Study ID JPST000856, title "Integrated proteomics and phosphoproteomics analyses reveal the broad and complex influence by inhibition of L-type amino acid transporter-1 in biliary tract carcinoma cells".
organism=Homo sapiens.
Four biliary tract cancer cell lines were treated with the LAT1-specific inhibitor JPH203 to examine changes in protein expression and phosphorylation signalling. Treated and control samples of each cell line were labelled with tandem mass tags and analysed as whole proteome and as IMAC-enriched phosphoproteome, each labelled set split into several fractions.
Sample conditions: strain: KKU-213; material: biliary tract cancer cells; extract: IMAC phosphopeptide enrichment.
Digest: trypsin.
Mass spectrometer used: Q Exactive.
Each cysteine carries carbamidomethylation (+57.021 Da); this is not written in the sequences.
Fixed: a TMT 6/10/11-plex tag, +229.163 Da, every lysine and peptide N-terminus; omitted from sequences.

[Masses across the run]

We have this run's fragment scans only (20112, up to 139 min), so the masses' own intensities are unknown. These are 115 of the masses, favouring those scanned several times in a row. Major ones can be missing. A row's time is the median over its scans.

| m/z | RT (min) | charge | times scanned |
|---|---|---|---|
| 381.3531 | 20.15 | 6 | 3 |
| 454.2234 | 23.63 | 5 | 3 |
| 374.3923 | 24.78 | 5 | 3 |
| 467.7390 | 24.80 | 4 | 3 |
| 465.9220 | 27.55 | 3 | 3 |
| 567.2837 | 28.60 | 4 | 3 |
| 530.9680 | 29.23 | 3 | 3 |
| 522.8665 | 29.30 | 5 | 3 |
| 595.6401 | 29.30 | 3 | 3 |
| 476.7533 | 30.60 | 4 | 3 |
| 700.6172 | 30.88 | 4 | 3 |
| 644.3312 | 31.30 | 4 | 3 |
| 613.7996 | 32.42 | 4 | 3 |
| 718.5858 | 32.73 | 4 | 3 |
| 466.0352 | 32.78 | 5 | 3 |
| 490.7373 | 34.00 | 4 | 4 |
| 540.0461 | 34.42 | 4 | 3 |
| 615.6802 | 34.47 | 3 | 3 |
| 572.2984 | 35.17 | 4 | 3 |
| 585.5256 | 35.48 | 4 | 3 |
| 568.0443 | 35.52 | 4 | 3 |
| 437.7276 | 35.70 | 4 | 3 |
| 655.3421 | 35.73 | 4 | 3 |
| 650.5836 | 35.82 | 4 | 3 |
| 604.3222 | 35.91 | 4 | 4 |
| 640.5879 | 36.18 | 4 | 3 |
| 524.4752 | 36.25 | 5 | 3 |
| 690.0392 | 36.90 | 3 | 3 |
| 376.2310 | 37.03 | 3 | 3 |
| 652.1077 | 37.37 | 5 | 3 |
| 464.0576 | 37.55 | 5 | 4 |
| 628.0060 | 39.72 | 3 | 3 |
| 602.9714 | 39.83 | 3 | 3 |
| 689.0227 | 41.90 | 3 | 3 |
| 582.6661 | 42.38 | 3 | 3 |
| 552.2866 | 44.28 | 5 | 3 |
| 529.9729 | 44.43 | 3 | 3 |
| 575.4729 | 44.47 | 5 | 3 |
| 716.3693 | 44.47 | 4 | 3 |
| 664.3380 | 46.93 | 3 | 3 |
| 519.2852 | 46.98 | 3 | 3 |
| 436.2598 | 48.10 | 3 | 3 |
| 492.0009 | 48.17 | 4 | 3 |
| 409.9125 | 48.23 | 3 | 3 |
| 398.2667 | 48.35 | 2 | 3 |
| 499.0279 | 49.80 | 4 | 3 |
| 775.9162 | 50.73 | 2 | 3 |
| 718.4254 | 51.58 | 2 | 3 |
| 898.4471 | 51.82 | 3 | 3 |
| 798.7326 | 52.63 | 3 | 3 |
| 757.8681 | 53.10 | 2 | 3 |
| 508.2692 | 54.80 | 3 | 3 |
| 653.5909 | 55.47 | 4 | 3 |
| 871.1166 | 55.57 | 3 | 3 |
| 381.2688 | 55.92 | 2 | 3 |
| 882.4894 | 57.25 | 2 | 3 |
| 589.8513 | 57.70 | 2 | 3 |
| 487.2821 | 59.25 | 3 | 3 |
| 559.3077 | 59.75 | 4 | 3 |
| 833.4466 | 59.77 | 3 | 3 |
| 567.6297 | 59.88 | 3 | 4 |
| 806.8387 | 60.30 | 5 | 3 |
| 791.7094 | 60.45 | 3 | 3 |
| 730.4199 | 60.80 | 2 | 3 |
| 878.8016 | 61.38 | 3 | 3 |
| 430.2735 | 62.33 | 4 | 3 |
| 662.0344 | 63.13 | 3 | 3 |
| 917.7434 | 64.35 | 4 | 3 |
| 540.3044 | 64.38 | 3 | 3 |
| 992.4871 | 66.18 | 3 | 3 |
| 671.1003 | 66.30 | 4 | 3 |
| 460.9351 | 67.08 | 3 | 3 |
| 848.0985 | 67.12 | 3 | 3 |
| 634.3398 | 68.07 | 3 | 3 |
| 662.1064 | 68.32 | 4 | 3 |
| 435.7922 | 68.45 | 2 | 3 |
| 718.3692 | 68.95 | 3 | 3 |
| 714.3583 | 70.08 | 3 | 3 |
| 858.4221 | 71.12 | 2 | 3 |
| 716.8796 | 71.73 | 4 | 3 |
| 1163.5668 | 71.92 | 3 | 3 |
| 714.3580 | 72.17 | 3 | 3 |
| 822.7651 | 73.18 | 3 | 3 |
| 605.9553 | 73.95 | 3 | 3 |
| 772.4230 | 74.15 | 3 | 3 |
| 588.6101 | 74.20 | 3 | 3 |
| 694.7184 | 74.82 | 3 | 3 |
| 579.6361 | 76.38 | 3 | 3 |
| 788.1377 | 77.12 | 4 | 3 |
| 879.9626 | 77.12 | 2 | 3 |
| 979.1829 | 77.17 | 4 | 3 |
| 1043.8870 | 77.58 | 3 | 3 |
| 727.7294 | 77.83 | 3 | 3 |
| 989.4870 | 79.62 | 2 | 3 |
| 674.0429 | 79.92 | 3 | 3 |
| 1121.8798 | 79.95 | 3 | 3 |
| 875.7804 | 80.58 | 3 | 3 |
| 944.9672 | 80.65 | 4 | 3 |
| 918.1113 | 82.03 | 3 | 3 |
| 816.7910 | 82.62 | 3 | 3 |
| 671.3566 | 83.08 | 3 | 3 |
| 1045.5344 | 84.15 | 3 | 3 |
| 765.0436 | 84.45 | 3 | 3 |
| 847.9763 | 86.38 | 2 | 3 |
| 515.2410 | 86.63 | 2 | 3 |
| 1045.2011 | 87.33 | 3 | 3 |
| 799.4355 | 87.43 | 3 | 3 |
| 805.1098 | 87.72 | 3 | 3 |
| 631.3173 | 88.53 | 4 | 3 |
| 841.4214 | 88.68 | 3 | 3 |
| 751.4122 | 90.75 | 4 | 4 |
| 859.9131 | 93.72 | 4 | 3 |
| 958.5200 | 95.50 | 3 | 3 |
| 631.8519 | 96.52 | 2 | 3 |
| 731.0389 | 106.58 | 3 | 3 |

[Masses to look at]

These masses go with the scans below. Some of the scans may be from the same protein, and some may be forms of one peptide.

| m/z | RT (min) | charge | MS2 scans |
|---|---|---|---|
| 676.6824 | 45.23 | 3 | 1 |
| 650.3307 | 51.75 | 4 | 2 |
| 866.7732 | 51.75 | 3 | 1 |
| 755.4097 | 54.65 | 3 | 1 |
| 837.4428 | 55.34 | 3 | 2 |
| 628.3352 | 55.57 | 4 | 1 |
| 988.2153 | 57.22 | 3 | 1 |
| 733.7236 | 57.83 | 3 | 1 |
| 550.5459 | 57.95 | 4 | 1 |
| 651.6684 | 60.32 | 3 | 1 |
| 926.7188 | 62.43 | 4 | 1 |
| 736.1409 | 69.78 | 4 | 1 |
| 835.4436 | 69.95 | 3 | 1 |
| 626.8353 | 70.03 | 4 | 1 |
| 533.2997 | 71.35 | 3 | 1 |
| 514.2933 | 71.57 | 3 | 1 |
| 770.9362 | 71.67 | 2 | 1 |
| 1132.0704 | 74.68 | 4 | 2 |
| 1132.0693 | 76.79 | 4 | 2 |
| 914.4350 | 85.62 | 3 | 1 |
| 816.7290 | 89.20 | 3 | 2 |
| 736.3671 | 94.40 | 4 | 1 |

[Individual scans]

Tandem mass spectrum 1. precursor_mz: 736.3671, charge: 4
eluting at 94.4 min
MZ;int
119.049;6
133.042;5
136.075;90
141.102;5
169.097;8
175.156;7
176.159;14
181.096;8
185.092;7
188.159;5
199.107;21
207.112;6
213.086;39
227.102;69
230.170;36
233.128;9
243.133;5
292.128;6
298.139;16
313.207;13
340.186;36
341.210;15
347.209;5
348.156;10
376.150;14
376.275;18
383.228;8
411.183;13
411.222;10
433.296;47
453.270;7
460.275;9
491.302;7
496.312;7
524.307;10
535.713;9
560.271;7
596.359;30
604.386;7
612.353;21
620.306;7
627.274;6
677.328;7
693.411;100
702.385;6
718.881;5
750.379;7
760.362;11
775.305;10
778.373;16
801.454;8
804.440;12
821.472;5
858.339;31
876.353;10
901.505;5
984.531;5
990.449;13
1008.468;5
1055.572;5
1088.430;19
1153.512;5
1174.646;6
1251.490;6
Identified fragments: 376.275 y1 +K; 433.296 y2 +G; 596.359 y3 +Y; 693.411 y4 +P; 347.209 y4(2+); 821.472 y5 +Q; 984.531 y6 +Y; 1055.572 y7 +A; 411.183 b1 +T[+79.9663]; 775.305 b4 +FCG; 876.353 b5 +T; 1088.430 b7 +PD; 1251.490 b8 +Y; 804.440 y5-NH3; 460.275 b2-H3PO4; 620.306 b3-H3PO4; 677.328 b4-H3PO4; 778.373 b5-H3PO4; 858.339 b5-H2O; 990.449 b7-H3PO4; 1153.512 b8-H3PO4; 141.102 int. AP-CO; 169.097 int. AP; 181.096 int. TP-H2O; 185.092 int. PD-CO; 199.107 int. TP; 213.086 int. PD; 227.102 int. PE; 243.133 int. EI; 292.128 int. YQ; 298.139 int. APE; 340.186 int. PEI; 376.150 int. PDY; 411.222 int. IAPE; 453.270 int. PEII; 524.307 int. PEIIA; 560.271 int. PDYIA; 133.042 immonium C(cam); 136.075 immonium Y; 230.170 whole tag
Peptide matches:
* T[+79.9663]FCGTPDYIAPEIIAYQPYGK (confidence 0.99)
From: Protein kinase C alpha type (PRKCA, P17252) (or a close relative)

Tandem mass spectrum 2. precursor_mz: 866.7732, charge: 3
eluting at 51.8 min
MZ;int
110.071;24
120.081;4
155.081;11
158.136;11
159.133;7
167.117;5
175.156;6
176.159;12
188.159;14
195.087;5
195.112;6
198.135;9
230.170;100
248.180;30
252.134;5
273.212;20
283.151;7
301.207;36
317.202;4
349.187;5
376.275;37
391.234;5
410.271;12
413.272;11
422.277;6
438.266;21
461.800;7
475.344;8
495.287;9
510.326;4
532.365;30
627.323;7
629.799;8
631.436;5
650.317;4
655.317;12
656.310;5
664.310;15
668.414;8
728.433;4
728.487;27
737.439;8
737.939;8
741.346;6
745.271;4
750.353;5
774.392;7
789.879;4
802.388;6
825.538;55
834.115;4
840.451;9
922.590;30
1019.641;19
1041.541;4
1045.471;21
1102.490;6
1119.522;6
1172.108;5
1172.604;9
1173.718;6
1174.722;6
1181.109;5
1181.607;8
Identified fragments: 376.275 y1 +K; 475.344 y2 +V; 532.365 y3 +G; 631.436 y4 +V; 728.487 y5 +P; 825.538 y6 +P; 413.272 y6(2+); 922.590 y7 +P; 461.800 y7(2+); 1019.641 y8 +P; 510.326 y8(2+); 1173.718 y10 +PG; 301.207 b1 +A; 438.266 b2 +H; 495.287 b3 +G; 655.317 b4 +C; 802.388 b5 +F; 1045.471 b7 +QD; 1102.490 b8 +G; 629.799 b9(2+) +R; 728.433 y13-H3PO4(2+); 664.310 b10-H3PO4(2+); 741.346 b12-H3PO4(2+); 789.879 b13-H3PO4(2+); 273.212 a1; 410.271 a2; 627.323 a4; 774.392 a5; 834.115 prec-H3PO4(3+); 155.081 int. PG; 167.117 int. PP-CO; 195.087 int. HG; 195.112 int. PP; 252.134 int. PGP; 349.187 int. PGPP; 391.234 int. PPPV; 110.071 immonium H; 120.081 immonium F; 230.170 whole tag; 1174.722 y10 13C
Peptide matches:
* AHGCFQDGRS[+79.9663]PGPPPPVGVK (confidence 0.99)
From: Probable E3 ubiquitin-protein ligase IRF2BPL (IRF2BPL, Q9H1B7)

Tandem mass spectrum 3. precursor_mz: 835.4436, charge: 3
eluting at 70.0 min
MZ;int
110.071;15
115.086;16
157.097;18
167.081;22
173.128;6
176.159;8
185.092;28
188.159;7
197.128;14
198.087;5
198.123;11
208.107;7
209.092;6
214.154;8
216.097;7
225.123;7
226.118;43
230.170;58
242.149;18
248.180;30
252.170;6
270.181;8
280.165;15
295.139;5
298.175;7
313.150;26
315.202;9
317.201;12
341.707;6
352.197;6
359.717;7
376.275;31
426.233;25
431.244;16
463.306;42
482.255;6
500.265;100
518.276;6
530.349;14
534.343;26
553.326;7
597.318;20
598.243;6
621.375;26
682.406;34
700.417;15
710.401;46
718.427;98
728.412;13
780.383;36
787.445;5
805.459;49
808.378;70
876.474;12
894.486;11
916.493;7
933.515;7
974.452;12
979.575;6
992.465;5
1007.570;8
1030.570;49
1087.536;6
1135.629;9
Identified fragments: 376.275 y1 +K; 463.306 y2 +S; 534.343 y3 +A; 621.375 y4 +S; 718.427 y5 +P; 359.717 y5(2+); 805.459 y6 +S; 933.515 y7 +Q; 1030.570 y8 +P; 317.201 b1 +S; 431.244 b2 +N; 598.243 b3 +S[+79.9663]; 808.378 b5 +PL; 992.465 b7 +PS; 700.417 y5-H2O; 787.445 y6-H2O; 916.493 y7-NH3; 500.265 b3-H3PO4; 597.318 b4-H3PO4; 710.401 b5-H3PO4; 894.486 b7-H3PO4; 974.452 b7-H2O; 1007.570 b8-H3PO4; 1087.536 b8-H2O; 1135.629 b9-H3PO4; 780.383 a5; 157.097 int. PS-CO; 167.081 int. PS-H2O; 185.092 int. PS; 198.087 int. QS-H2O; 198.123 int. QP-CO; 214.154 int. IQ-CO; 216.097 int. QS; 226.118 int. QP; 242.149 int. IQ; 280.165 int. LPS-H2O; 295.139 int. PQS-H2O; 298.175 int. LPS; 313.150 int. PQS; 426.233 int. PSIQ; 230.170 whole tag
Peptide matches:
* SNS[+79.9663]PLPSIQLQPQSPSASK (confidence 0.99)
From: Protocadherin-1 (PCDH1, Q08174)

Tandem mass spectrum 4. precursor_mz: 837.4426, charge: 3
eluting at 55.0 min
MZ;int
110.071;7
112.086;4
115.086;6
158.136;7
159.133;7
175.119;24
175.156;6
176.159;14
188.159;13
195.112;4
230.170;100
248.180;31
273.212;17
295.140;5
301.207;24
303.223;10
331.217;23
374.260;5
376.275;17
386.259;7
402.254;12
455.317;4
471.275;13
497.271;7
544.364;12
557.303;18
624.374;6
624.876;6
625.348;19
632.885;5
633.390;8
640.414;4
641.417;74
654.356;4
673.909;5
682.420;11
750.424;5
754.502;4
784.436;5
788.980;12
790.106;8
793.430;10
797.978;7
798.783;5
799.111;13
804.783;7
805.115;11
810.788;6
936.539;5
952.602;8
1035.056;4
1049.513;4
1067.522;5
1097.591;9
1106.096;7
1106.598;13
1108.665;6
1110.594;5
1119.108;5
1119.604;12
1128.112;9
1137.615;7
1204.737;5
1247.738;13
Identified fragments: 175.119 y1 +R; 557.303 y5; 632.885 y9(2+); 682.420 y10(2+) +V; 301.207 b1 +A; 402.254 b2 +T; 793.430 y7-NH3; 1247.738 y9-NH3; 624.374 y9-NH3(2+); 673.909 y10-NH3(2+); 471.275 b3-H3PO4; 1049.513 b9-H3PO4; 1119.604 b18-H3PO4(2+); 273.212 a1; 374.260 a2; 804.783 prec-H3PO4(3+); 112.086 immonium R-NH3; 230.170 whole tag; 624.876 y9-NH3(2+) 13C; 805.115 prec-H3PO4(3+) 13C
Peptide matches:
* ATS[+79.9663]FSSAGEVPKPRPPSTR (confidence 0.55)
* ATSFS[+79.9663]SAGEVPKPRPPSTR (confidence 0.20)
* ATSFSS[+79.9663]AGEVPKPRPPSTR (confidence 0.15)
Too few site-determining ions to place the modification firmly.
From: Zinc finger protein 185 (ZNF185, O15231)

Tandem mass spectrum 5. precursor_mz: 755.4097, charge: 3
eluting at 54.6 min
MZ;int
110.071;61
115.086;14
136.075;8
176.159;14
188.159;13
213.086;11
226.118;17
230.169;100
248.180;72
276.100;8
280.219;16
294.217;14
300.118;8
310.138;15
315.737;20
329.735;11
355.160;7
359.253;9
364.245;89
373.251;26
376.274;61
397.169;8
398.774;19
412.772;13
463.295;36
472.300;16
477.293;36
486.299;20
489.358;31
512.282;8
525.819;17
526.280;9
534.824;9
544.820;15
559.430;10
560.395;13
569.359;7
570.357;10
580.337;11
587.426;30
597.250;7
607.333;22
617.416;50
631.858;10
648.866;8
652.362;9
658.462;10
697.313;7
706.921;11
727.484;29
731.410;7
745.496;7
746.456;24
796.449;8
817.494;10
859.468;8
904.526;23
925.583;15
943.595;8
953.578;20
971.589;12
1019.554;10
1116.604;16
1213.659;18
Identified fragments: 376.274 y1 +K; 489.358 y2 +L; 560.395 y3 +A; 617.416 y4 +G; 746.456 y5 +E; 817.494 y6 +A; 904.526 y7 +S; 1019.554 y8 +D; 1116.604 y9 +P; 1213.659 y10 +P; 607.333 y10(2+); 587.426 b1 +K; 294.217 b1(2+); 658.462 b2 +A; 329.735 b2(2+); 526.280 b5(2+) +S[+79.9663]PE; 727.484 b3-H3PO4; 364.245 b3-H3PO4(2+); 412.772 b4-H3PO4(2+); 953.578 b5-H3PO4; 477.293 b5-H3PO4(2+); 525.819 b6-H3PO4(2+); 631.858 b8-H3PO4(2+); 559.430 a1; 213.086 int. PD; 300.118 int. PDS; 310.138 int. PPD; 397.169 int. PPDS; 597.250 int. PPDSAE; 230.169 whole tag
Peptide matches:
* KAS[+79.9663]PEPPDSAEGALK (confidence 0.99)
From: Probable E3 ubiquitin-protein ligase IRF2BPL (IRF2BPL, Q9H1B7)

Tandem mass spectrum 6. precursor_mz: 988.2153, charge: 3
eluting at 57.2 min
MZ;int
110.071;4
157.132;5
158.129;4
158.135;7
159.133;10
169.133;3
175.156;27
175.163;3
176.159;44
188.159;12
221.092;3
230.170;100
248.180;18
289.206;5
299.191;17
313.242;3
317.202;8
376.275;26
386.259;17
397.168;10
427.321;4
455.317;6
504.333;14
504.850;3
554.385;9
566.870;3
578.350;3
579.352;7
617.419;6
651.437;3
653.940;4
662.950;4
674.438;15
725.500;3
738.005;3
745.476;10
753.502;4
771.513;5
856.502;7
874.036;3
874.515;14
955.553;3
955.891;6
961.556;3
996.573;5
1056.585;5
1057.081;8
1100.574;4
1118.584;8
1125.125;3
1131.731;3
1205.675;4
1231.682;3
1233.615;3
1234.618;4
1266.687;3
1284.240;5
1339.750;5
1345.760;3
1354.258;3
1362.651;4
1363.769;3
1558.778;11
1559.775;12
Identified fragments: 376.275 y1 +K; 504.333 y2 +Q; 617.419 y3 +L; 674.438 y4 +G; 745.476 y5 +A; 874.515 y6 +E; 1118.584 y8 +ED; 1233.615 y9 +D; 1362.651 y10 +E; 1558.778 y12 +PV; 1056.585 y15(2+) +PVK; 397.168 b1 +S[+79.9663]; 856.502 y6-H2O; 1100.574 y8-H2O; 753.502 b3-H3PO4; 653.940 b6-H3PO4(2+); 874.036 b10-H3PO4(2+); 955.553 prec-H3PO4(3+); 554.385 int. KPV; 651.437 int. PKPV; 230.170 whole tag; 955.891 prec-H3PO4(3+) 13C; 1057.081 y15(2+) 13C; 1234.618 y9 13C; 1559.775 y12 13C
Peptide matches:
* S[+79.9663]PKPVKPVEDEDEAGLQK (confidence 0.99)
From: Protocadherin-1 (PCDH1, Q08174)

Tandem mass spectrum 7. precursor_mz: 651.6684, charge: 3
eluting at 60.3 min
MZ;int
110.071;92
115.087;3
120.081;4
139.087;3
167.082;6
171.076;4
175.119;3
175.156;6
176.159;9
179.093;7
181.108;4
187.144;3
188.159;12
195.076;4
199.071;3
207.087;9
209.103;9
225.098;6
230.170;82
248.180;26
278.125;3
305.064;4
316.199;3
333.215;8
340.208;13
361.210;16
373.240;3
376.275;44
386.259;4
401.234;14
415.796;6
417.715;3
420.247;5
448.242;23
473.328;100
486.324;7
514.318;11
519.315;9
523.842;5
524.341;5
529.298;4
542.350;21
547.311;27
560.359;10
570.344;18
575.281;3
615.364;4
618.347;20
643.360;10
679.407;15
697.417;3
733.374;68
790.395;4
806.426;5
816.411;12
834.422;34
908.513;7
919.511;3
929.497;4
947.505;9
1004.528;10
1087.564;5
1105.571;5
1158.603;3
Identified fragments: 376.275 y1 +K; 473.328 y2 +P; 361.210 b1 +M; 448.242 b2 +S; 547.311 b3 +V; 618.347 b4 +A; 733.374 b5 +D; 834.422 b6 +T; 947.505 b7 +L; 1004.528 b8 +G; 1105.571 b9 +T; 542.350 y3-H3PO4; 679.407 y4-H3PO4; 340.208 y4-H3PO4(2+); 908.513 y7-H3PO4; 529.298 b3-H2O; 816.411 b6-H2O; 929.497 b7-H2O; 1087.564 b9-H2O; 1158.603 b10-H2O; 333.215 a1; 420.247 a2; 519.315 a3; 806.426 a6; 919.511 a7; 181.108 int. AH-CO; 209.103 int. AH; 305.064 int. HS[+79.9663]; 110.071 immonium H; 230.170 whole tag
Peptide matches:
* MSVADTLGTAHS[+79.9663]PK (confidence 0.95)
From: Probable E3 ubiquitin-protein ligase IRF2BPL (IRF2BPL, Q9H1B7)

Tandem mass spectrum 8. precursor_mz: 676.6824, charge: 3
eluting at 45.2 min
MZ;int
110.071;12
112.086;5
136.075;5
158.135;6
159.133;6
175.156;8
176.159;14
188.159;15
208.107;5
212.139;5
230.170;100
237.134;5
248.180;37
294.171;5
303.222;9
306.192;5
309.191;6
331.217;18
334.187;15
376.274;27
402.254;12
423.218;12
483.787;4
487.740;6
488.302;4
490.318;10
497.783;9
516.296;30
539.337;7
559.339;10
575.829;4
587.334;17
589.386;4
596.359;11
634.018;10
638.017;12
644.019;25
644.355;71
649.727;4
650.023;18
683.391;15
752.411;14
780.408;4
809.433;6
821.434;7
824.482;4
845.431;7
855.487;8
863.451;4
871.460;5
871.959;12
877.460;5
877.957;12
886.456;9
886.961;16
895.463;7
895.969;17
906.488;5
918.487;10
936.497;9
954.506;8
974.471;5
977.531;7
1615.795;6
Identified fragments: 376.274 y1 +K; 539.337 y2 +Y; 596.359 y3 +G; 683.391 y4 +S; 331.217 b1 +T; 402.254 b2 +A; 516.296 b3 +N; 587.334 b4 +A; 644.355 b5 +G; 497.783 b8(2+) +PPR; 752.411 y5-H3PO4; 936.497 y7-H3PO4; 821.434 b7-NH3; 977.531 b8-NH3; 303.222 a1; 488.302 a3; 559.339 a4; 644.019 prec-H3PO4(3+); 112.086 immonium R-NH3; 136.075 immonium Y; 230.170 whole tag
Peptide matches:
* TANAGPPRPSS[+79.9663]SGYK (confidence 0.85)
* TANAGPPRPS[+79.9663]SSGYK (confidence 0.10)
Too few site-determining ions to place the modification firmly.
From: Zinc finger protein 185 (ZNF185, O15231)

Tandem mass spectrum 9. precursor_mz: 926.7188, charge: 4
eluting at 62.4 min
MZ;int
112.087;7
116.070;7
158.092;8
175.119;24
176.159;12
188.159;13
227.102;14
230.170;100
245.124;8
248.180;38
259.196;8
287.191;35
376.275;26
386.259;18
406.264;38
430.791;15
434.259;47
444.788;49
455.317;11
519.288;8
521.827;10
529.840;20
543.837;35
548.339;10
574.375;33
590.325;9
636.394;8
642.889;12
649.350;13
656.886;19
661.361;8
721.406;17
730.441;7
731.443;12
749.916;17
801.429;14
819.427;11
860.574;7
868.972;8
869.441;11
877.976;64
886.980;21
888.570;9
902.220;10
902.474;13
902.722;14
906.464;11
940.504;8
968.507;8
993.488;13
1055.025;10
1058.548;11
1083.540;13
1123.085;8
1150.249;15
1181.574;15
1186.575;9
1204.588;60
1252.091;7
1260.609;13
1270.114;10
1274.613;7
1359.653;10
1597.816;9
Identified fragments: 175.119 y1 +R; 519.288 y5; 590.325 y6 +A; 661.361 y7 +A; 819.427 y9 +SA; 906.464 y10 +S; 993.488 y11 +S; 1204.588 y13 +PN; 287.191 b1 +G; 434.259 b2 +F; 888.570 b4 +PK; 444.788 b4(2+); 543.837 b6(2+) +PT; 656.886 b8(2+) +PE; 721.406 b9(2+) +E; 749.916 b10(2+) +G; 158.092 y1-NH3; 245.124 y2-NH3; 1186.575 y13-H2O; 1260.609 y25-H3PO4(2+); 1359.653 y27-H3PO4(2+); 259.196 a1; 406.264 a2; 860.574 a4; 902.220 prec-H3PO4(4+); 227.102 int. PE; 455.317 int. PK; 112.087 immonium R-NH3; 230.170 whole tag; 902.474 prec-H3PO4(4+) 13C; 902.722 prec-H3PO4(4+) 13C2
Peptide matches:
* GFPKPTPEEGPPELNRQS[+79.9663]PNSSSAAASVASR (confidence 0.99)
From: Probable E3 ubiquitin-protein ligase IRF2BPL (IRF2BPL, Q9H1B7)

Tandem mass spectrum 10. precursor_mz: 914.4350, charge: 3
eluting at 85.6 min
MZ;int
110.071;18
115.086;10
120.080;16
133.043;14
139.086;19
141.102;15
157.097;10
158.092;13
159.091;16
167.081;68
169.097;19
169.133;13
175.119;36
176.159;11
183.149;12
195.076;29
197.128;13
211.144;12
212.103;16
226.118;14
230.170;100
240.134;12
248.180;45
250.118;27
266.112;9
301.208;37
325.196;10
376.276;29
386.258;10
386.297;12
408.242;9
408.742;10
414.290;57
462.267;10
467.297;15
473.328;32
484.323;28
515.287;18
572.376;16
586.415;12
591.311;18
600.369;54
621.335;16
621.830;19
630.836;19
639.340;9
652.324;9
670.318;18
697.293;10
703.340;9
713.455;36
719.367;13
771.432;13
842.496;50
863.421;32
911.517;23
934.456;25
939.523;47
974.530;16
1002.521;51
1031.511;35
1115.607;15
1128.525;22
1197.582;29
Identified fragments: 175.119 y1 +R; 462.267 y4 +LSS; 591.311 y5 +E; 719.367 y6 +Q; 863.421 y8 +GS; 934.456 y9 +A; 1031.511 y10 +P; 301.208 b1 +A; 414.290 b2 +I; 600.369 b3 +W; 713.455 b4 +I; 842.496 b5 +E; 1002.521 b6 +C; 1115.607 b7 +L; 158.092 y1-NH3; 1197.582 y12-H3PO4; 386.297 a2; 572.376 a3; 974.530 a6; 226.118 int. PAG; 133.043 immonium C(cam); 159.091 immonium W; 230.170 whole tag
Peptide matches:
* AIWIECLPSM[+15.9949]PS[+79.9663]PAGSQELSSR (confidence 0.95)
* AIWIECLPS[+79.9663]M[+15.9949]PSPAGSQELSSR (confidence 0.05)
Too few site-determining ions to place the modification firmly.
From: Zinc finger protein 185 (ZNF185, O15231)

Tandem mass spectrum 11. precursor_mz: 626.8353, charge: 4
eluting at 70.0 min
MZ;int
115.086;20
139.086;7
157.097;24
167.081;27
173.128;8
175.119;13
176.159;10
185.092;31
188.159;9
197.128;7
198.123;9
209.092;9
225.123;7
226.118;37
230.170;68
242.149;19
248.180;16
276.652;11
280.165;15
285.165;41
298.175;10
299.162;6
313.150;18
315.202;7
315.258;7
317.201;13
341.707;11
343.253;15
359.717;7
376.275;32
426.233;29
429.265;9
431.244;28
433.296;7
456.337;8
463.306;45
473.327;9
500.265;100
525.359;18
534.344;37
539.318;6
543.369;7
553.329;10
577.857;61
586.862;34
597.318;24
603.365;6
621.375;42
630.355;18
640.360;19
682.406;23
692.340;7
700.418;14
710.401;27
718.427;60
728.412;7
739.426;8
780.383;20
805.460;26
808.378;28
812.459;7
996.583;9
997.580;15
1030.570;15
Same neutral mass as scan 3, at another charge and at about the same time. The peaks in common include scan 3's y1, y2, y3, y4, y5, y5(2+), y6 and y8.
Identified fragments: 376.275 y1 +K; 463.306 y2 +S; 534.344 y3 +A; 621.375 y4 +S; 718.427 y5 +P; 359.717 y5(2+); 805.460 y6 +S; 1030.570 y8 +PQ; 317.201 b1 +S; 431.244 b2 +N; 808.378 b5 +S[+79.9663]PL; 603.365 y4-H2O; 700.418 y5-H2O; 500.265 b3-H3PO4; 597.318 b4-H3PO4; 710.401 b5-H3PO4; 780.383 a5; 280.165 int. LPS-H2O; 298.175 int. LPS; 313.150 int. PQS; 426.233 int. PSIQ; 539.318 int. PSIQL; 230.170 whole tag
Peptide matches:
* SNS[+79.9663]PLPSIQLQPQSPSASK (confidence 0.99)
From: Protocadherin-1 (PCDH1, Q08174)

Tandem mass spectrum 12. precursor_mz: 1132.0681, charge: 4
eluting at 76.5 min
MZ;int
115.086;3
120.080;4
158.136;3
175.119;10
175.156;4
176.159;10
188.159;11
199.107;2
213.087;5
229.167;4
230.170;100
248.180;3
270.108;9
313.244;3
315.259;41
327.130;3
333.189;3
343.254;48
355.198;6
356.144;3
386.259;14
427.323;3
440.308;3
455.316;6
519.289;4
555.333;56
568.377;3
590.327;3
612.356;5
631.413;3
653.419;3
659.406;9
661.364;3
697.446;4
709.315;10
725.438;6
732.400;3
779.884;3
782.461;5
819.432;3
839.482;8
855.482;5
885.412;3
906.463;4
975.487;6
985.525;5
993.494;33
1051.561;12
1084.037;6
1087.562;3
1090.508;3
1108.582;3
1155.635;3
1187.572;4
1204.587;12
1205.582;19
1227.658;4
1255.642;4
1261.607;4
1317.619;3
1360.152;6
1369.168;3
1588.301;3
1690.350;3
Identified fragments: 175.119 y1 +R; 333.189 y3 +AS; 519.289 y5 +SV; 590.327 y6 +A; 661.364 y7 +A; 732.400 y8 +A; 819.432 y9 +S; 906.463 y10 +S; 993.494 y11 +S; 1204.587 y13 +PN; 343.254 b1 +L; 440.308 b2 +P; 555.333 b3 +N[+0.9840]; 612.356 b4 +G; 725.438 b5 +L; 782.461 b6 +G; 839.482 b7 +G; 975.487 y11-H2O; 1090.508 y12-NH3; 1187.572 y13-NH3; 315.259 a1; 697.446 a5; 199.107 int. PT; 213.087 int. PN[+0.9840]; 270.108 int. PN[+0.9840]G; 356.144 int. PEE; 427.323 int. PK-CO; 455.316 int. PK; 653.419 int. PKPT; 659.406 int. GFPK; 120.080 immonium F; 230.170 whole tag; 1205.582 y13 13C
Peptide matches:
* LPN[+0.9840]GLGGPNGFPKPTPEEGPPELNRQS[+79.9663]PNSSSAAASVASR at M+1 (confidence 0.90)
From: Probable E3 ubiquitin-protein ligase IRF2BPL (IRF2BPL, Q9H1B7)

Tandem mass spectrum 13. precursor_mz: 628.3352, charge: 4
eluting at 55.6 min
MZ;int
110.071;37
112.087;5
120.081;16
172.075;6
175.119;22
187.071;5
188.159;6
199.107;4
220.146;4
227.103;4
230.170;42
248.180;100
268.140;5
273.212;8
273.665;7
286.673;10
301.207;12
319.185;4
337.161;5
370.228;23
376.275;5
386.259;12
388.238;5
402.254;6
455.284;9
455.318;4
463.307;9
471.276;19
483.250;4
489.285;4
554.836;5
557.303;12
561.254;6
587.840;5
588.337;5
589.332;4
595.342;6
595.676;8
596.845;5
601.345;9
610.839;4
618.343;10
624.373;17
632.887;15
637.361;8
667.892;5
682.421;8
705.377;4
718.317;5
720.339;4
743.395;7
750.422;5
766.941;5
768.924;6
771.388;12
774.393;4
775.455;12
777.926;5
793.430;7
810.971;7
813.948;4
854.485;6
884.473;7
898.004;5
Identified fragments: 175.119 y1 +R; 557.303 y5; 632.887 y9(2+); 682.421 y10(2+) +V; 455.284 y10(3+); 775.455 y12(2+) +GE; 810.971 y13(2+) +A; 854.485 y14(2+) +S; 301.207 b1 +A; 402.254 b2 +T; 489.285 b3 +S; 793.430 y7-NH3; 624.373 y9-NH3(2+); 766.941 y12-NH3(2+); 471.276 b3-H2O; 618.343 b4-H2O; 705.377 b5-H3PO4; 273.212 a1; 112.087 immonium R-NH3; 120.081 immonium F; 230.170 whole tag
Peptide matches:
* ATSFS[+79.9663]SAGEVPKPRPPSTR (confidence 0.50)
* ATS[+79.9663]FSSAGEVPKPRPPSTR (confidence 0.40)
* ATSFSS[+79.9663]AGEVPKPRPPSTR (confidence 0.05)
Too few site-determining ions to place the modification firmly.
From: Zinc finger protein 185 (ZNF185, O15231)

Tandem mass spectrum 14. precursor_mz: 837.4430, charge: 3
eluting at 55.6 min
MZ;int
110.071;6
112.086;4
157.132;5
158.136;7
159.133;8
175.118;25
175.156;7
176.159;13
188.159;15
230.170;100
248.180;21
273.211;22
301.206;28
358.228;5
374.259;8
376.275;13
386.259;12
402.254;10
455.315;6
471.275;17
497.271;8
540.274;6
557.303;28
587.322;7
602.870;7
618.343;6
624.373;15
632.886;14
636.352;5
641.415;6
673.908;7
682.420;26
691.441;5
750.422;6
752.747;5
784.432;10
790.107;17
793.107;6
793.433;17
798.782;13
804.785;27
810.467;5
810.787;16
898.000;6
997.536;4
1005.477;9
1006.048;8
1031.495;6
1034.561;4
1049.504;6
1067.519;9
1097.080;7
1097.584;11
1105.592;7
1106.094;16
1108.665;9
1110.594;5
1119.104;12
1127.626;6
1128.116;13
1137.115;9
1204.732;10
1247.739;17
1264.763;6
Identified fragments: 175.118 y1 +R; 557.303 y5; 1264.763 y9; 632.886 y9(2+); 682.420 y10(2+) +V; 301.206 b1 +A; 402.254 b2 +T; 636.352 b4 +SF; 540.274 y5-NH3; 793.433 y7-NH3; 1247.739 y9-NH3; 624.373 y9-NH3(2+); 673.908 y10-NH3(2+); 1006.048 y17-H3PO4(2+); 471.275 b3-H2O; 618.343 b4-H2O; 1049.504 b9-H3PO4; 273.211 a1; 374.259 a2; 804.785 prec-H3PO4(3+); 112.086 immonium R-NH3; 230.170 whole tag
Peptide matches:
* ATSFS[+79.9663]SAGEVPKPRPPSTR (confidence 0.35)
* ATS[+79.9663]FSSAGEVPKPRPPSTR (confidence 0.30)
* ATSFSS[+79.9663]AGEVPKPRPPSTR (confidence 0.25)
Too few site-determining ions to place the modification firmly.
From: Zinc finger protein 185 (ZNF185, O15231)

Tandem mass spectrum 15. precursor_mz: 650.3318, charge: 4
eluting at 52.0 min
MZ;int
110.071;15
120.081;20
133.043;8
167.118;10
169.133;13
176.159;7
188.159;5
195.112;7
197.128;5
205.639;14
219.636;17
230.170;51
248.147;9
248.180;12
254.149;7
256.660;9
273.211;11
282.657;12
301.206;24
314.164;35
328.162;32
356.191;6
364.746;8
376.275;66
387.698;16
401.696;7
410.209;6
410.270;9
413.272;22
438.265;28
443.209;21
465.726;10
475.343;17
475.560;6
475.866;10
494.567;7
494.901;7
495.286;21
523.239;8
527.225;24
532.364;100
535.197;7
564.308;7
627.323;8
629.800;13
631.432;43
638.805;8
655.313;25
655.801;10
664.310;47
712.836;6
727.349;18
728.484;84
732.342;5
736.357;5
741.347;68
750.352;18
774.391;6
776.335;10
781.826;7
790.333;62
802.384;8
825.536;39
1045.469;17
Same neutral mass as scan 2, in a different charge state and at about the same time. The peaks in common include scan 2's b9(2+), y1, y2, y3, y4, y5, y6 and y6(2+).
Identified fragments: 376.275 y1 +K; 475.343 y2 +V; 532.364 y3 +G; 631.432 y4 +V; 728.484 y5 +P; 364.746 y5(2+); 825.536 y6 +P; 413.272 y6(2+); 301.206 b1 +A; 438.265 b2 +H; 219.636 b2(2+); 495.286 b3 +G; 248.147 b3(2+); 655.313 b4 +C; 328.162 b4(2+); 802.384 b5 +F; 401.696 b5(2+); 465.726 b6(2+) +Q; 1045.469 b7 +D; 523.239 b7(2+); 629.800 b9(2+) +GR; 475.866 b10(3+) +S[+79.9663]; 790.333 b12(2+) +PG; 527.225 b12(3+); 664.310 b10-H3PO4(2+); 712.836 b11-H3PO4(2+); 741.347 b12-H3PO4(2+); 781.826 b12-NH3(2+); 273.211 a1; 410.270 a2; 627.323 a4; 774.391 a5; 167.118 int. PP-CO; 169.133 int. PV-CO; 195.112 int. PP; 197.128 int. PV; 254.149 int. PVG; 110.071 immonium H; 120.081 immonium F; 133.043 immonium C(cam); 230.170 whole tag
Peptide matches:
* AHGCFQDGRS[+79.9663]PGPPPPVGVK (confidence 0.99)
From: Probable E3 ubiquitin-protein ligase IRF2BPL (IRF2BPL, Q9H1B7)

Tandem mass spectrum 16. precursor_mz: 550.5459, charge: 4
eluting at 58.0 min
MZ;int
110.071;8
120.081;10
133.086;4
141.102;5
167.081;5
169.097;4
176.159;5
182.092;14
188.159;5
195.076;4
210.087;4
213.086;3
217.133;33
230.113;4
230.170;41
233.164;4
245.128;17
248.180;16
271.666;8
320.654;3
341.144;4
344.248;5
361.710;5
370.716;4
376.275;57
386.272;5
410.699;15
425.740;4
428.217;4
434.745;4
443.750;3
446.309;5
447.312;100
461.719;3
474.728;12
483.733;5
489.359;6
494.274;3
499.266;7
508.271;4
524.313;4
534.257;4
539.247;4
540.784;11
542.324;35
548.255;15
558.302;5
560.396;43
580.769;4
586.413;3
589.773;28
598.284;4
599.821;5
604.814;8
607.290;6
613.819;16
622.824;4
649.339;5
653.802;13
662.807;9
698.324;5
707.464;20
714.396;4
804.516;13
Identified fragments: 376.275 y1 +K; 447.312 y2 +A; 560.396 y3 +I; 707.464 y4 +F; 804.516 y5 +P; 386.272 b1 +R; 320.654 b3(2+) +SS[+79.9663]; 483.733 b6(2+) +PTQ; 548.255 b7(2+) +E; 662.807 b9(2+) +TQ; 698.324 b10(2+) +A; 542.324 b3-H3PO4; 271.666 b3-H3PO4(2+); 370.716 b5-H3PO4(2+); 410.699 b5-H2O(2+); 434.745 b6-H3PO4(2+); 474.728 b6-H2O(2+); 499.266 b7-H3PO4(2+); 539.247 b7-H2O(2+); 589.773 b8-H2O(2+); 613.819 b9-H3PO4(2+); 653.802 b9-H2O(2+); 649.339 b10-H3PO4(2+); 141.102 int. AP-CO; 169.097 int. AP; 217.133 int. PF-CO; 230.113 int. TQ; 245.128 int. PF; 120.081 immonium F; 230.170 whole tag
Peptide matches:
* RSS[+79.9663]PTQETQAPFIAK (confidence 0.85)
* RS[+79.9663]SPTQETQAPFIAK (confidence 0.15)
Too few site-determining ions to place the modification firmly.
From: a variant or close relative of Zinc finger protein 185 (ZNF185, O15231)

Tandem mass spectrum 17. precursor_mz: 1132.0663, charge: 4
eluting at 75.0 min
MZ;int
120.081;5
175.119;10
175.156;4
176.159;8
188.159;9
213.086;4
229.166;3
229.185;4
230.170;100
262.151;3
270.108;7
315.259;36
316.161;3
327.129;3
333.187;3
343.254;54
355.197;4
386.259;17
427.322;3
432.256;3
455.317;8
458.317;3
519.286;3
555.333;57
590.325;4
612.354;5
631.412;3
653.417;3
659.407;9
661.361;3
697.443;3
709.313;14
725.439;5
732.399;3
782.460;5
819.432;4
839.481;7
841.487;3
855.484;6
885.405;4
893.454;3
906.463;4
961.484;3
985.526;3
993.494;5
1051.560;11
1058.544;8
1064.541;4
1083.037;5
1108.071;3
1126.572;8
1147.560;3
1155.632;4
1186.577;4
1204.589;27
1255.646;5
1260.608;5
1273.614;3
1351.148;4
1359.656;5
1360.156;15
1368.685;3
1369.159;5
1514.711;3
Identified fragments: 175.119 y1 +R; 262.151 y2 +S; 333.187 y3 +A; 432.256 y4 +V; 519.286 y5 +S; 590.325 y6 +A; 661.361 y7 +A; 732.399 y8 +A; 819.432 y9 +S; 906.463 y10 +S; 993.494 y11 +S; 1204.589 y13 +PN; 343.254 b1 +L; 555.333 b3 +PN[+0.9840]; 612.354 b4 +G; 725.439 b5 +L; 782.460 b6 +G; 839.481 b7 +G; 316.161 y3-NH3; 1186.577 y13-H2O; 1273.614 y14-H2O; 1083.037 y22-H2O(2+); 1147.560 y23-H2O(2+); 1260.608 y25-H2O(2+); 1359.656 y27-H3PO4(2+); 315.259 a1; 697.443 a5; 213.086 int. PN[+0.9840]; 270.108 int. PN[+0.9840]G; 427.322 int. PK-CO; 455.317 int. PK; 659.407 int. GFPK; 120.081 immonium F; 230.170 whole tag; 1360.156 y27-H3PO4(2+) 13C
Peptide matches:
* LPN[+0.9840]GLGGPNGFPKPT[+79.9663]PEEGPPELNRQSPNSSSAAASVASR at M+1 (confidence 0.90)
From: Probable E3 ubiquitin-protein ligase IRF2BPL (IRF2BPL, Q9H1B7)

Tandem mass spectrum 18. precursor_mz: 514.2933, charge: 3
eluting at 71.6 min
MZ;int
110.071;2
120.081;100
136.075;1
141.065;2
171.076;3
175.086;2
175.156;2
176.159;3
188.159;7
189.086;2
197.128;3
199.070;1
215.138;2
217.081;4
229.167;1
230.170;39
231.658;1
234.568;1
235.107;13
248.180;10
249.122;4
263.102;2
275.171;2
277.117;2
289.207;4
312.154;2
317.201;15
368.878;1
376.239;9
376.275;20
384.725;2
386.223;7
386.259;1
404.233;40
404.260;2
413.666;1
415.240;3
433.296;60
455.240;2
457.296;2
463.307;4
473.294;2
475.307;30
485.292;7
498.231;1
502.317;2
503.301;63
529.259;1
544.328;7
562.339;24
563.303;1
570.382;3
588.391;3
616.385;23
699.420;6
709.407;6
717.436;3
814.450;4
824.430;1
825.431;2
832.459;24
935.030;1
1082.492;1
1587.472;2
Identified fragments: 376.275 y1 +K; 433.296 y2 +G; 562.339 y3 +E; 709.407 y4 +F; 824.430 y5 +D; 317.201 b1 +S; 404.233 b2 +S; 503.301 b3 +V; 616.385 b4 +L; 717.436 b5 +T; 832.459 b6 +D; 544.328 y3-H2O; 386.223 b2-H2O; 485.292 b3-H2O; 699.420 b5-H2O; 814.450 b6-H2O; 289.207 a1; 376.239 a2; 475.307 a3; 588.391 a4; 189.086 int. TD-CO; 197.128 int. LT-H2O; 199.070 int. TD-H2O; 215.138 int. LT; 217.081 int. TD; 235.107 int. DF-CO; 249.122 int. FE-CO; 263.102 int. DF; 277.117 int. FE; 120.081 immonium F; 230.170 whole tag
Peptide matches:
* SSVLTDFEGK (confidence 0.99)
From: Zinc finger protein 185 (ZNF185, O15231)

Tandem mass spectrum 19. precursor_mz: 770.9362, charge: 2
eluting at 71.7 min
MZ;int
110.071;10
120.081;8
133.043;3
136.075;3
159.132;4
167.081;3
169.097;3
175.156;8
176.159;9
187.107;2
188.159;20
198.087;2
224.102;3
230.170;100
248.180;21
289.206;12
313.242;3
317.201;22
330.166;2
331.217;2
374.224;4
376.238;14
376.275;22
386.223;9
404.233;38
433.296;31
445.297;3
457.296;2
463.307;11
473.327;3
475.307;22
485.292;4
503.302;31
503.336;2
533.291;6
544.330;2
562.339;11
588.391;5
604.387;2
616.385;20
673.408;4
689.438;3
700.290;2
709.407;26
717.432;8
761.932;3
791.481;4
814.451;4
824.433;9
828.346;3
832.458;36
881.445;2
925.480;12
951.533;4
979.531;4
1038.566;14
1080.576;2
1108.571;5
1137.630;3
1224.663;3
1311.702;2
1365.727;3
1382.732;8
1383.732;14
The same neutral mass as scan 18, at another charge and at about the same time. The peaks in common include scan 18's b4, b5, b6, y1, y2, y3, y4 and y5.
Identified fragments: 376.275 y1 +K; 433.296 y2 +G; 562.339 y3 +E; 709.407 y4 +F; 824.433 y5 +D; 925.480 y6 +T; 1038.566 y7 +L; 1137.630 y8 +V; 1224.663 y9 +S; 317.201 b1 +S; 404.233 b2 +S; 503.302 b3 +V; 616.385 b4 +L; 717.432 b5 +T; 832.458 b6 +D; 979.531 b7 +F; 1108.571 b8 +E; 544.330 y3-H2O; 386.223 b2-H2O; 485.292 b3-H2O; 814.451 b6-H2O; 289.206 a1; 376.238 a2; 475.307 a3; 588.391 a4; 689.438 a5; 951.533 a7; 1080.576 a8; 761.932 prec-H2O(2+); 169.097 int. SV-H2O; 187.107 int. SV; 330.166 int. LTD; 120.081 immonium F; 230.170 whole tag
Peptide matches:
* SSVLTDFEGK (confidence 0.99)
From: Zinc finger protein 185 (ZNF185, O15231)

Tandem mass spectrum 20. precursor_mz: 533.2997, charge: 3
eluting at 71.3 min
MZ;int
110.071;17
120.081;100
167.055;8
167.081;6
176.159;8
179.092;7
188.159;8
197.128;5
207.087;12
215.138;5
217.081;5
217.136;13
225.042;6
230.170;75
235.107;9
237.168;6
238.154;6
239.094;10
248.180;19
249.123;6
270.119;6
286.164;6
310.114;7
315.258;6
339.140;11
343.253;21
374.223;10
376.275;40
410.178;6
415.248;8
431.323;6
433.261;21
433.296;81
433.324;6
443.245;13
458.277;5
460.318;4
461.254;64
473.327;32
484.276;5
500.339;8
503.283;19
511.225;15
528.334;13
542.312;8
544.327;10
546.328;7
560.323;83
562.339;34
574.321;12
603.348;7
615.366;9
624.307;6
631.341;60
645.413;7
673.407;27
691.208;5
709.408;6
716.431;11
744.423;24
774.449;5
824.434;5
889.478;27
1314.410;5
Compared with scan 18, the neutral mass is about 57.02 Da heavier. The peaks in common include that scan's y1, y2, y3, y4 and y5. Moved by the same mass: scan 18's b1 to 374.223 (b2 here), b2 to 461.254 (b3 here), b3 to 560.323 (b4 here), b4 to 673.407 (b5 here), b5 to 774.449 (b6 here).
Identified fragments: 376.275 y1 +K; 433.296 y2 +G; 562.339 y3 +E; 709.408 y4 +F; 824.434 y5 +D; 374.223 b2 +GS; 461.254 b3 +S; 560.323 b4 +V; 673.407 b5 +L; 774.449 b6 +T; 889.478 b7 +D; 544.327 y3-H2O; 443.245 b3-H2O; 542.312 b4-H2O; 433.261 a3; 645.413 a5; 197.128 int. LT-H2O; 215.138 int. LT; 217.081 int. TD; 120.081 immonium F; 230.170 whole tag
Peptide matches:
* GSSVLTDFEGK (confidence 0.99)
From: Zinc finger protein 185 (ZNF185, O15231)

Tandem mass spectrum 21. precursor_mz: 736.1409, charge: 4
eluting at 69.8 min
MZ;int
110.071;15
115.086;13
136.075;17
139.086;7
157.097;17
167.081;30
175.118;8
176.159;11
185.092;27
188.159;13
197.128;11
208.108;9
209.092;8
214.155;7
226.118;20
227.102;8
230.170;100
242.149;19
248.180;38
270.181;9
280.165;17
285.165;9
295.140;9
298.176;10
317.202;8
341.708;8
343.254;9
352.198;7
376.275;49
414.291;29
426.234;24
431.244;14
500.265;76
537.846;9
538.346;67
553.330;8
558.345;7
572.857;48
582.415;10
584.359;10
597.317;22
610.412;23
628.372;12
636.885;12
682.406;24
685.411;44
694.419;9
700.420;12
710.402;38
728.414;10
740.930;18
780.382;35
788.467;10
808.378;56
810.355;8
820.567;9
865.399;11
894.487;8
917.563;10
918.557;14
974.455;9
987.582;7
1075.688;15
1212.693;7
Against scan 11, this peptide measures about 437.22 Da heavier. Recurring here: that scan's b1, b2, b5 and y1.
Identified fragments: 376.275 y1 +K; 820.567 y3 +SK; 1075.688 y6 +PSA; 538.346 y6(2+); 317.202 b1 +S; 431.244 b2 +N; 808.378 b5 +S[+79.9663]PL; 572.857 y7-H3PO4(2+); 636.885 y8-H3PO4(2+); 685.411 y9-H3PO4(2+); 500.265 b3-H3PO4; 597.317 b4-H3PO4; 710.402 b5-H3PO4; 894.487 b7-H3PO4; 974.455 b7-H2O; 780.382 a5; 280.165 int. LPS-H2O; 298.176 int. LPS; 426.234 int. PSIQ; 700.420 int. PSASK; 230.170 whole tag
Peptide matches:
* SNS[+79.9663]PLPSIQLQPQS[+79.9663]PSASKK (confidence 0.99)
From: Protocadherin-1 (PCDH1, Q08174)

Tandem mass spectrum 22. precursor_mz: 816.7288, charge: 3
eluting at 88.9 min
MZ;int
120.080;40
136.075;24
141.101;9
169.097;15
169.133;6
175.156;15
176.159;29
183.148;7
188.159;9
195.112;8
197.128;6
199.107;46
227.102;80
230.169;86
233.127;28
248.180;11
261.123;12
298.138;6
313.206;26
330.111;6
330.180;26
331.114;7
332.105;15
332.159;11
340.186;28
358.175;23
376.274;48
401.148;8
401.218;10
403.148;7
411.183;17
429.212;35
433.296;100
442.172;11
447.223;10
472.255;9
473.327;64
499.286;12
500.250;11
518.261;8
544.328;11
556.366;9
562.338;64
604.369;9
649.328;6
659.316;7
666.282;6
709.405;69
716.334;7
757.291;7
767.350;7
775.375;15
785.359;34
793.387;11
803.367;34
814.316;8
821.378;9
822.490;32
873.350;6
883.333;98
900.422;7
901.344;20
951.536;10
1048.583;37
Identified fragments: 376.274 y1 +K; 433.296 y2 +G; 562.338 y3 +E; 709.405 y4 +F; 822.490 y5 +L; 951.536 y6 +E; 1048.583 y7 +P; 411.183 b1 +T[+79.9663]; 757.291 b3 +WC; 814.316 b4 +G; 901.344 b5 +S; 544.328 y3-H2O; 499.286 b2-H3PO4; 659.316 b3-H3PO4; 716.334 b4-H3PO4; 803.367 b5-H3PO4; 883.333 b5-H2O; 900.422 b6-H3PO4; 873.350 a5; 141.101 int. AP-CO; 169.097 int. AP; 195.112 int. PP; 199.107 int. PE-CO; 227.102 int. PE; 233.127 int. PY-CO; 261.123 int. PY; 298.138 int. APE; 332.159 int. PYA; 340.186 int. PEL; 358.175 int. PPY; 429.212 int. PPYA; 447.223 int. LFEG; 500.250 int. PPYAA; 120.080 immonium F; 136.075 immonium Y; 230.169 whole tag
Peptide matches:
* T[+79.9663]WCGSPPYAAPELFEGK (confidence 0.99)
From: Serine/threonine-protein kinase SIK3 (SIK3, Q9Y2K2)

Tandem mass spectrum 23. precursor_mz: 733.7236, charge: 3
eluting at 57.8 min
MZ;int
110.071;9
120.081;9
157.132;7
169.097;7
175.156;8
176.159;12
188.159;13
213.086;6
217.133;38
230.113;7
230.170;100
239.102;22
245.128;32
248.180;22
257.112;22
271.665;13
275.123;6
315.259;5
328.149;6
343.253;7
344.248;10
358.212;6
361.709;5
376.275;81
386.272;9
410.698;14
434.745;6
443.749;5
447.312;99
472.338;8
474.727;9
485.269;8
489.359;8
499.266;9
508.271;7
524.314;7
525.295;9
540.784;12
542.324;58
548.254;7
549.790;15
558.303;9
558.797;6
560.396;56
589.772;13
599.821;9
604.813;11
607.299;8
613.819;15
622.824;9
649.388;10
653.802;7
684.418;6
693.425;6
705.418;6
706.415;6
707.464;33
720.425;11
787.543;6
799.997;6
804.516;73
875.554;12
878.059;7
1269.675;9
Same neutral mass as scan 16, in a different charge state and at about the same time. Shared peaks include scan 16's b1, b7(2+), y1, y2, y3, y4 and y5.
Identified fragments: 376.275 y1 +K; 447.312 y2 +A; 560.396 y3 +I; 707.464 y4 +F; 804.516 y5 +P; 875.554 y6 +A; 386.272 b1 +R; 548.254 b7(2+); 542.324 b3-H3PO4; 271.665 b3-H3PO4(2+); 410.698 b5-H2O(2+); 434.745 b6-H3PO4(2+); 474.727 b6-H2O(2+); 499.266 b7-H3PO4(2+); 549.790 b8-H3PO4(2+); 589.772 b8-H2O(2+); 613.819 b9-H3PO4(2+); 653.802 b9-H2O(2+); 169.097 int. AP; 217.133 int. PF-CO; 230.113 int. TQ; 245.128 int. PF; 358.212 int. PFI; 120.081 immonium F; 230.170 whole tag
Peptide matches:
* RSS[+79.9663]PTQETQAPFIAK (confidence 0.85)
* RS[+79.9663]SPTQETQAPFIAK (confidence 0.10)
Too few site-determining ions to place the modification firmly.
From: a variant or close relative of Zinc finger protein 185 (ZNF185, O15231)

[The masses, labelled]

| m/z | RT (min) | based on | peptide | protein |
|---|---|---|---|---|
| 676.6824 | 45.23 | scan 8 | TANAGPPRPSS[+79.9663]SGYK (site uncertain) | ZNF185 |
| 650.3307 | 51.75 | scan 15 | AHGCFQDGRS[+79.9663]PGPPPPVGVK | IRF2BPL |
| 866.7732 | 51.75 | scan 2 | AHGCFQDGRS[+79.9663]PGPPPPVGVK | IRF2BPL |
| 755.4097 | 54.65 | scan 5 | KAS[+79.9663]PEPPDSAEGALK | IRF2BPL |
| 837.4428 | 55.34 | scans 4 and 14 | ATS[+79.9663]FSSAGEVPKPRPPSTR (site uncertain) | ZNF185 |
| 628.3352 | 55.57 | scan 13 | ATSFS[+79.9663]SAGEVPKPRPPSTR (site uncertain) | ZNF185 |
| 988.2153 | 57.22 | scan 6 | S[+79.9663]PKPVKPVEDEDEAGLQK | PCDH1 |
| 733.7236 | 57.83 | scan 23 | RSS[+79.9663]PTQETQAPFIAK (site uncertain) | a variant or close relative of ZNF185 |
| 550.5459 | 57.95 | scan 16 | RSS[+79.9663]PTQETQAPFIAK (site uncertain) | a variant or close relative of ZNF185 |
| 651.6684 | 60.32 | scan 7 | MSVADTLGTAHS[+79.9663]PK | IRF2BPL |
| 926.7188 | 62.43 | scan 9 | GFPKPTPEEGPPELNRQS[+79.9663]PNSSSAAASVASR | IRF2BPL |
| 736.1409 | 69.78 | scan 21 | SNS[+79.9663]PLPSIQLQPQS[+79.9663]PSASKK | PCDH1 |
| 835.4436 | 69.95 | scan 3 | SNS[+79.9663]PLPSIQLQPQSPSASK | PCDH1 |
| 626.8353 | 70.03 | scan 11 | SNS[+79.9663]PLPSIQLQPQSPSASK | PCDH1 |
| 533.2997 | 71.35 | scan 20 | GSSVLTDFEGK | ZNF185 |
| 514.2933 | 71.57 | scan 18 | SSVLTDFEGK | ZNF185 |
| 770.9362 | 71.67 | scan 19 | SSVLTDFEGK | ZNF185 |
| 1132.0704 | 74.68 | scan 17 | LPN[+0.9840]GLGGPNGFPKPT[+79.9663]PEEGPPELNRQSPNSSSAAASVASR at M+1 | IRF2BPL |
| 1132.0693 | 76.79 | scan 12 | LPN[+0.9840]GLGGPNGFPKPTPEEGPPELNRQS[+79.9663]PNSSSAAASVASR at M+1 | IRF2BPL |
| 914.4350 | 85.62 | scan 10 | AIWIECLPSM[+15.9949]PS[+79.9663]PAGSQELSSR (site uncertain) | ZNF185 |
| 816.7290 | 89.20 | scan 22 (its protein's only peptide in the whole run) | T[+79.9663]WCGSPPYAAPELFEGK | SIK3 (rests on one peptide) |
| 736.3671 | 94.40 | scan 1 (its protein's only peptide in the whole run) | T[+79.9663]FCGTPDYIAPEIIAYQPYGK | PRKCA (or a close relative) (rests on one peptide) |

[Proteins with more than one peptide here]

- Scans 2, 5, 7, 9, 12, 15 and 17: 5 peptides of Probable E3 ubiquitin-protein ligase IRF2BPL (IRF2BPL, Q9H1B7). These scans cover residues 60-79, 189-228, 545-559 and 628-641 of its 796 residues.
- Scans 3, 6, 11 and 21: 3 peptides of Protocadherin-1 (PCDH1, Q08174). These scans cover residues 918-935 and 971-990 of its 1060 residues.
- Scans 4, 8, 10, 13, 14, 16, 18, 19, 20 and 23: 6 peptides of Zinc finger protein 185 (ZNF185, O15231) or of its close relatives.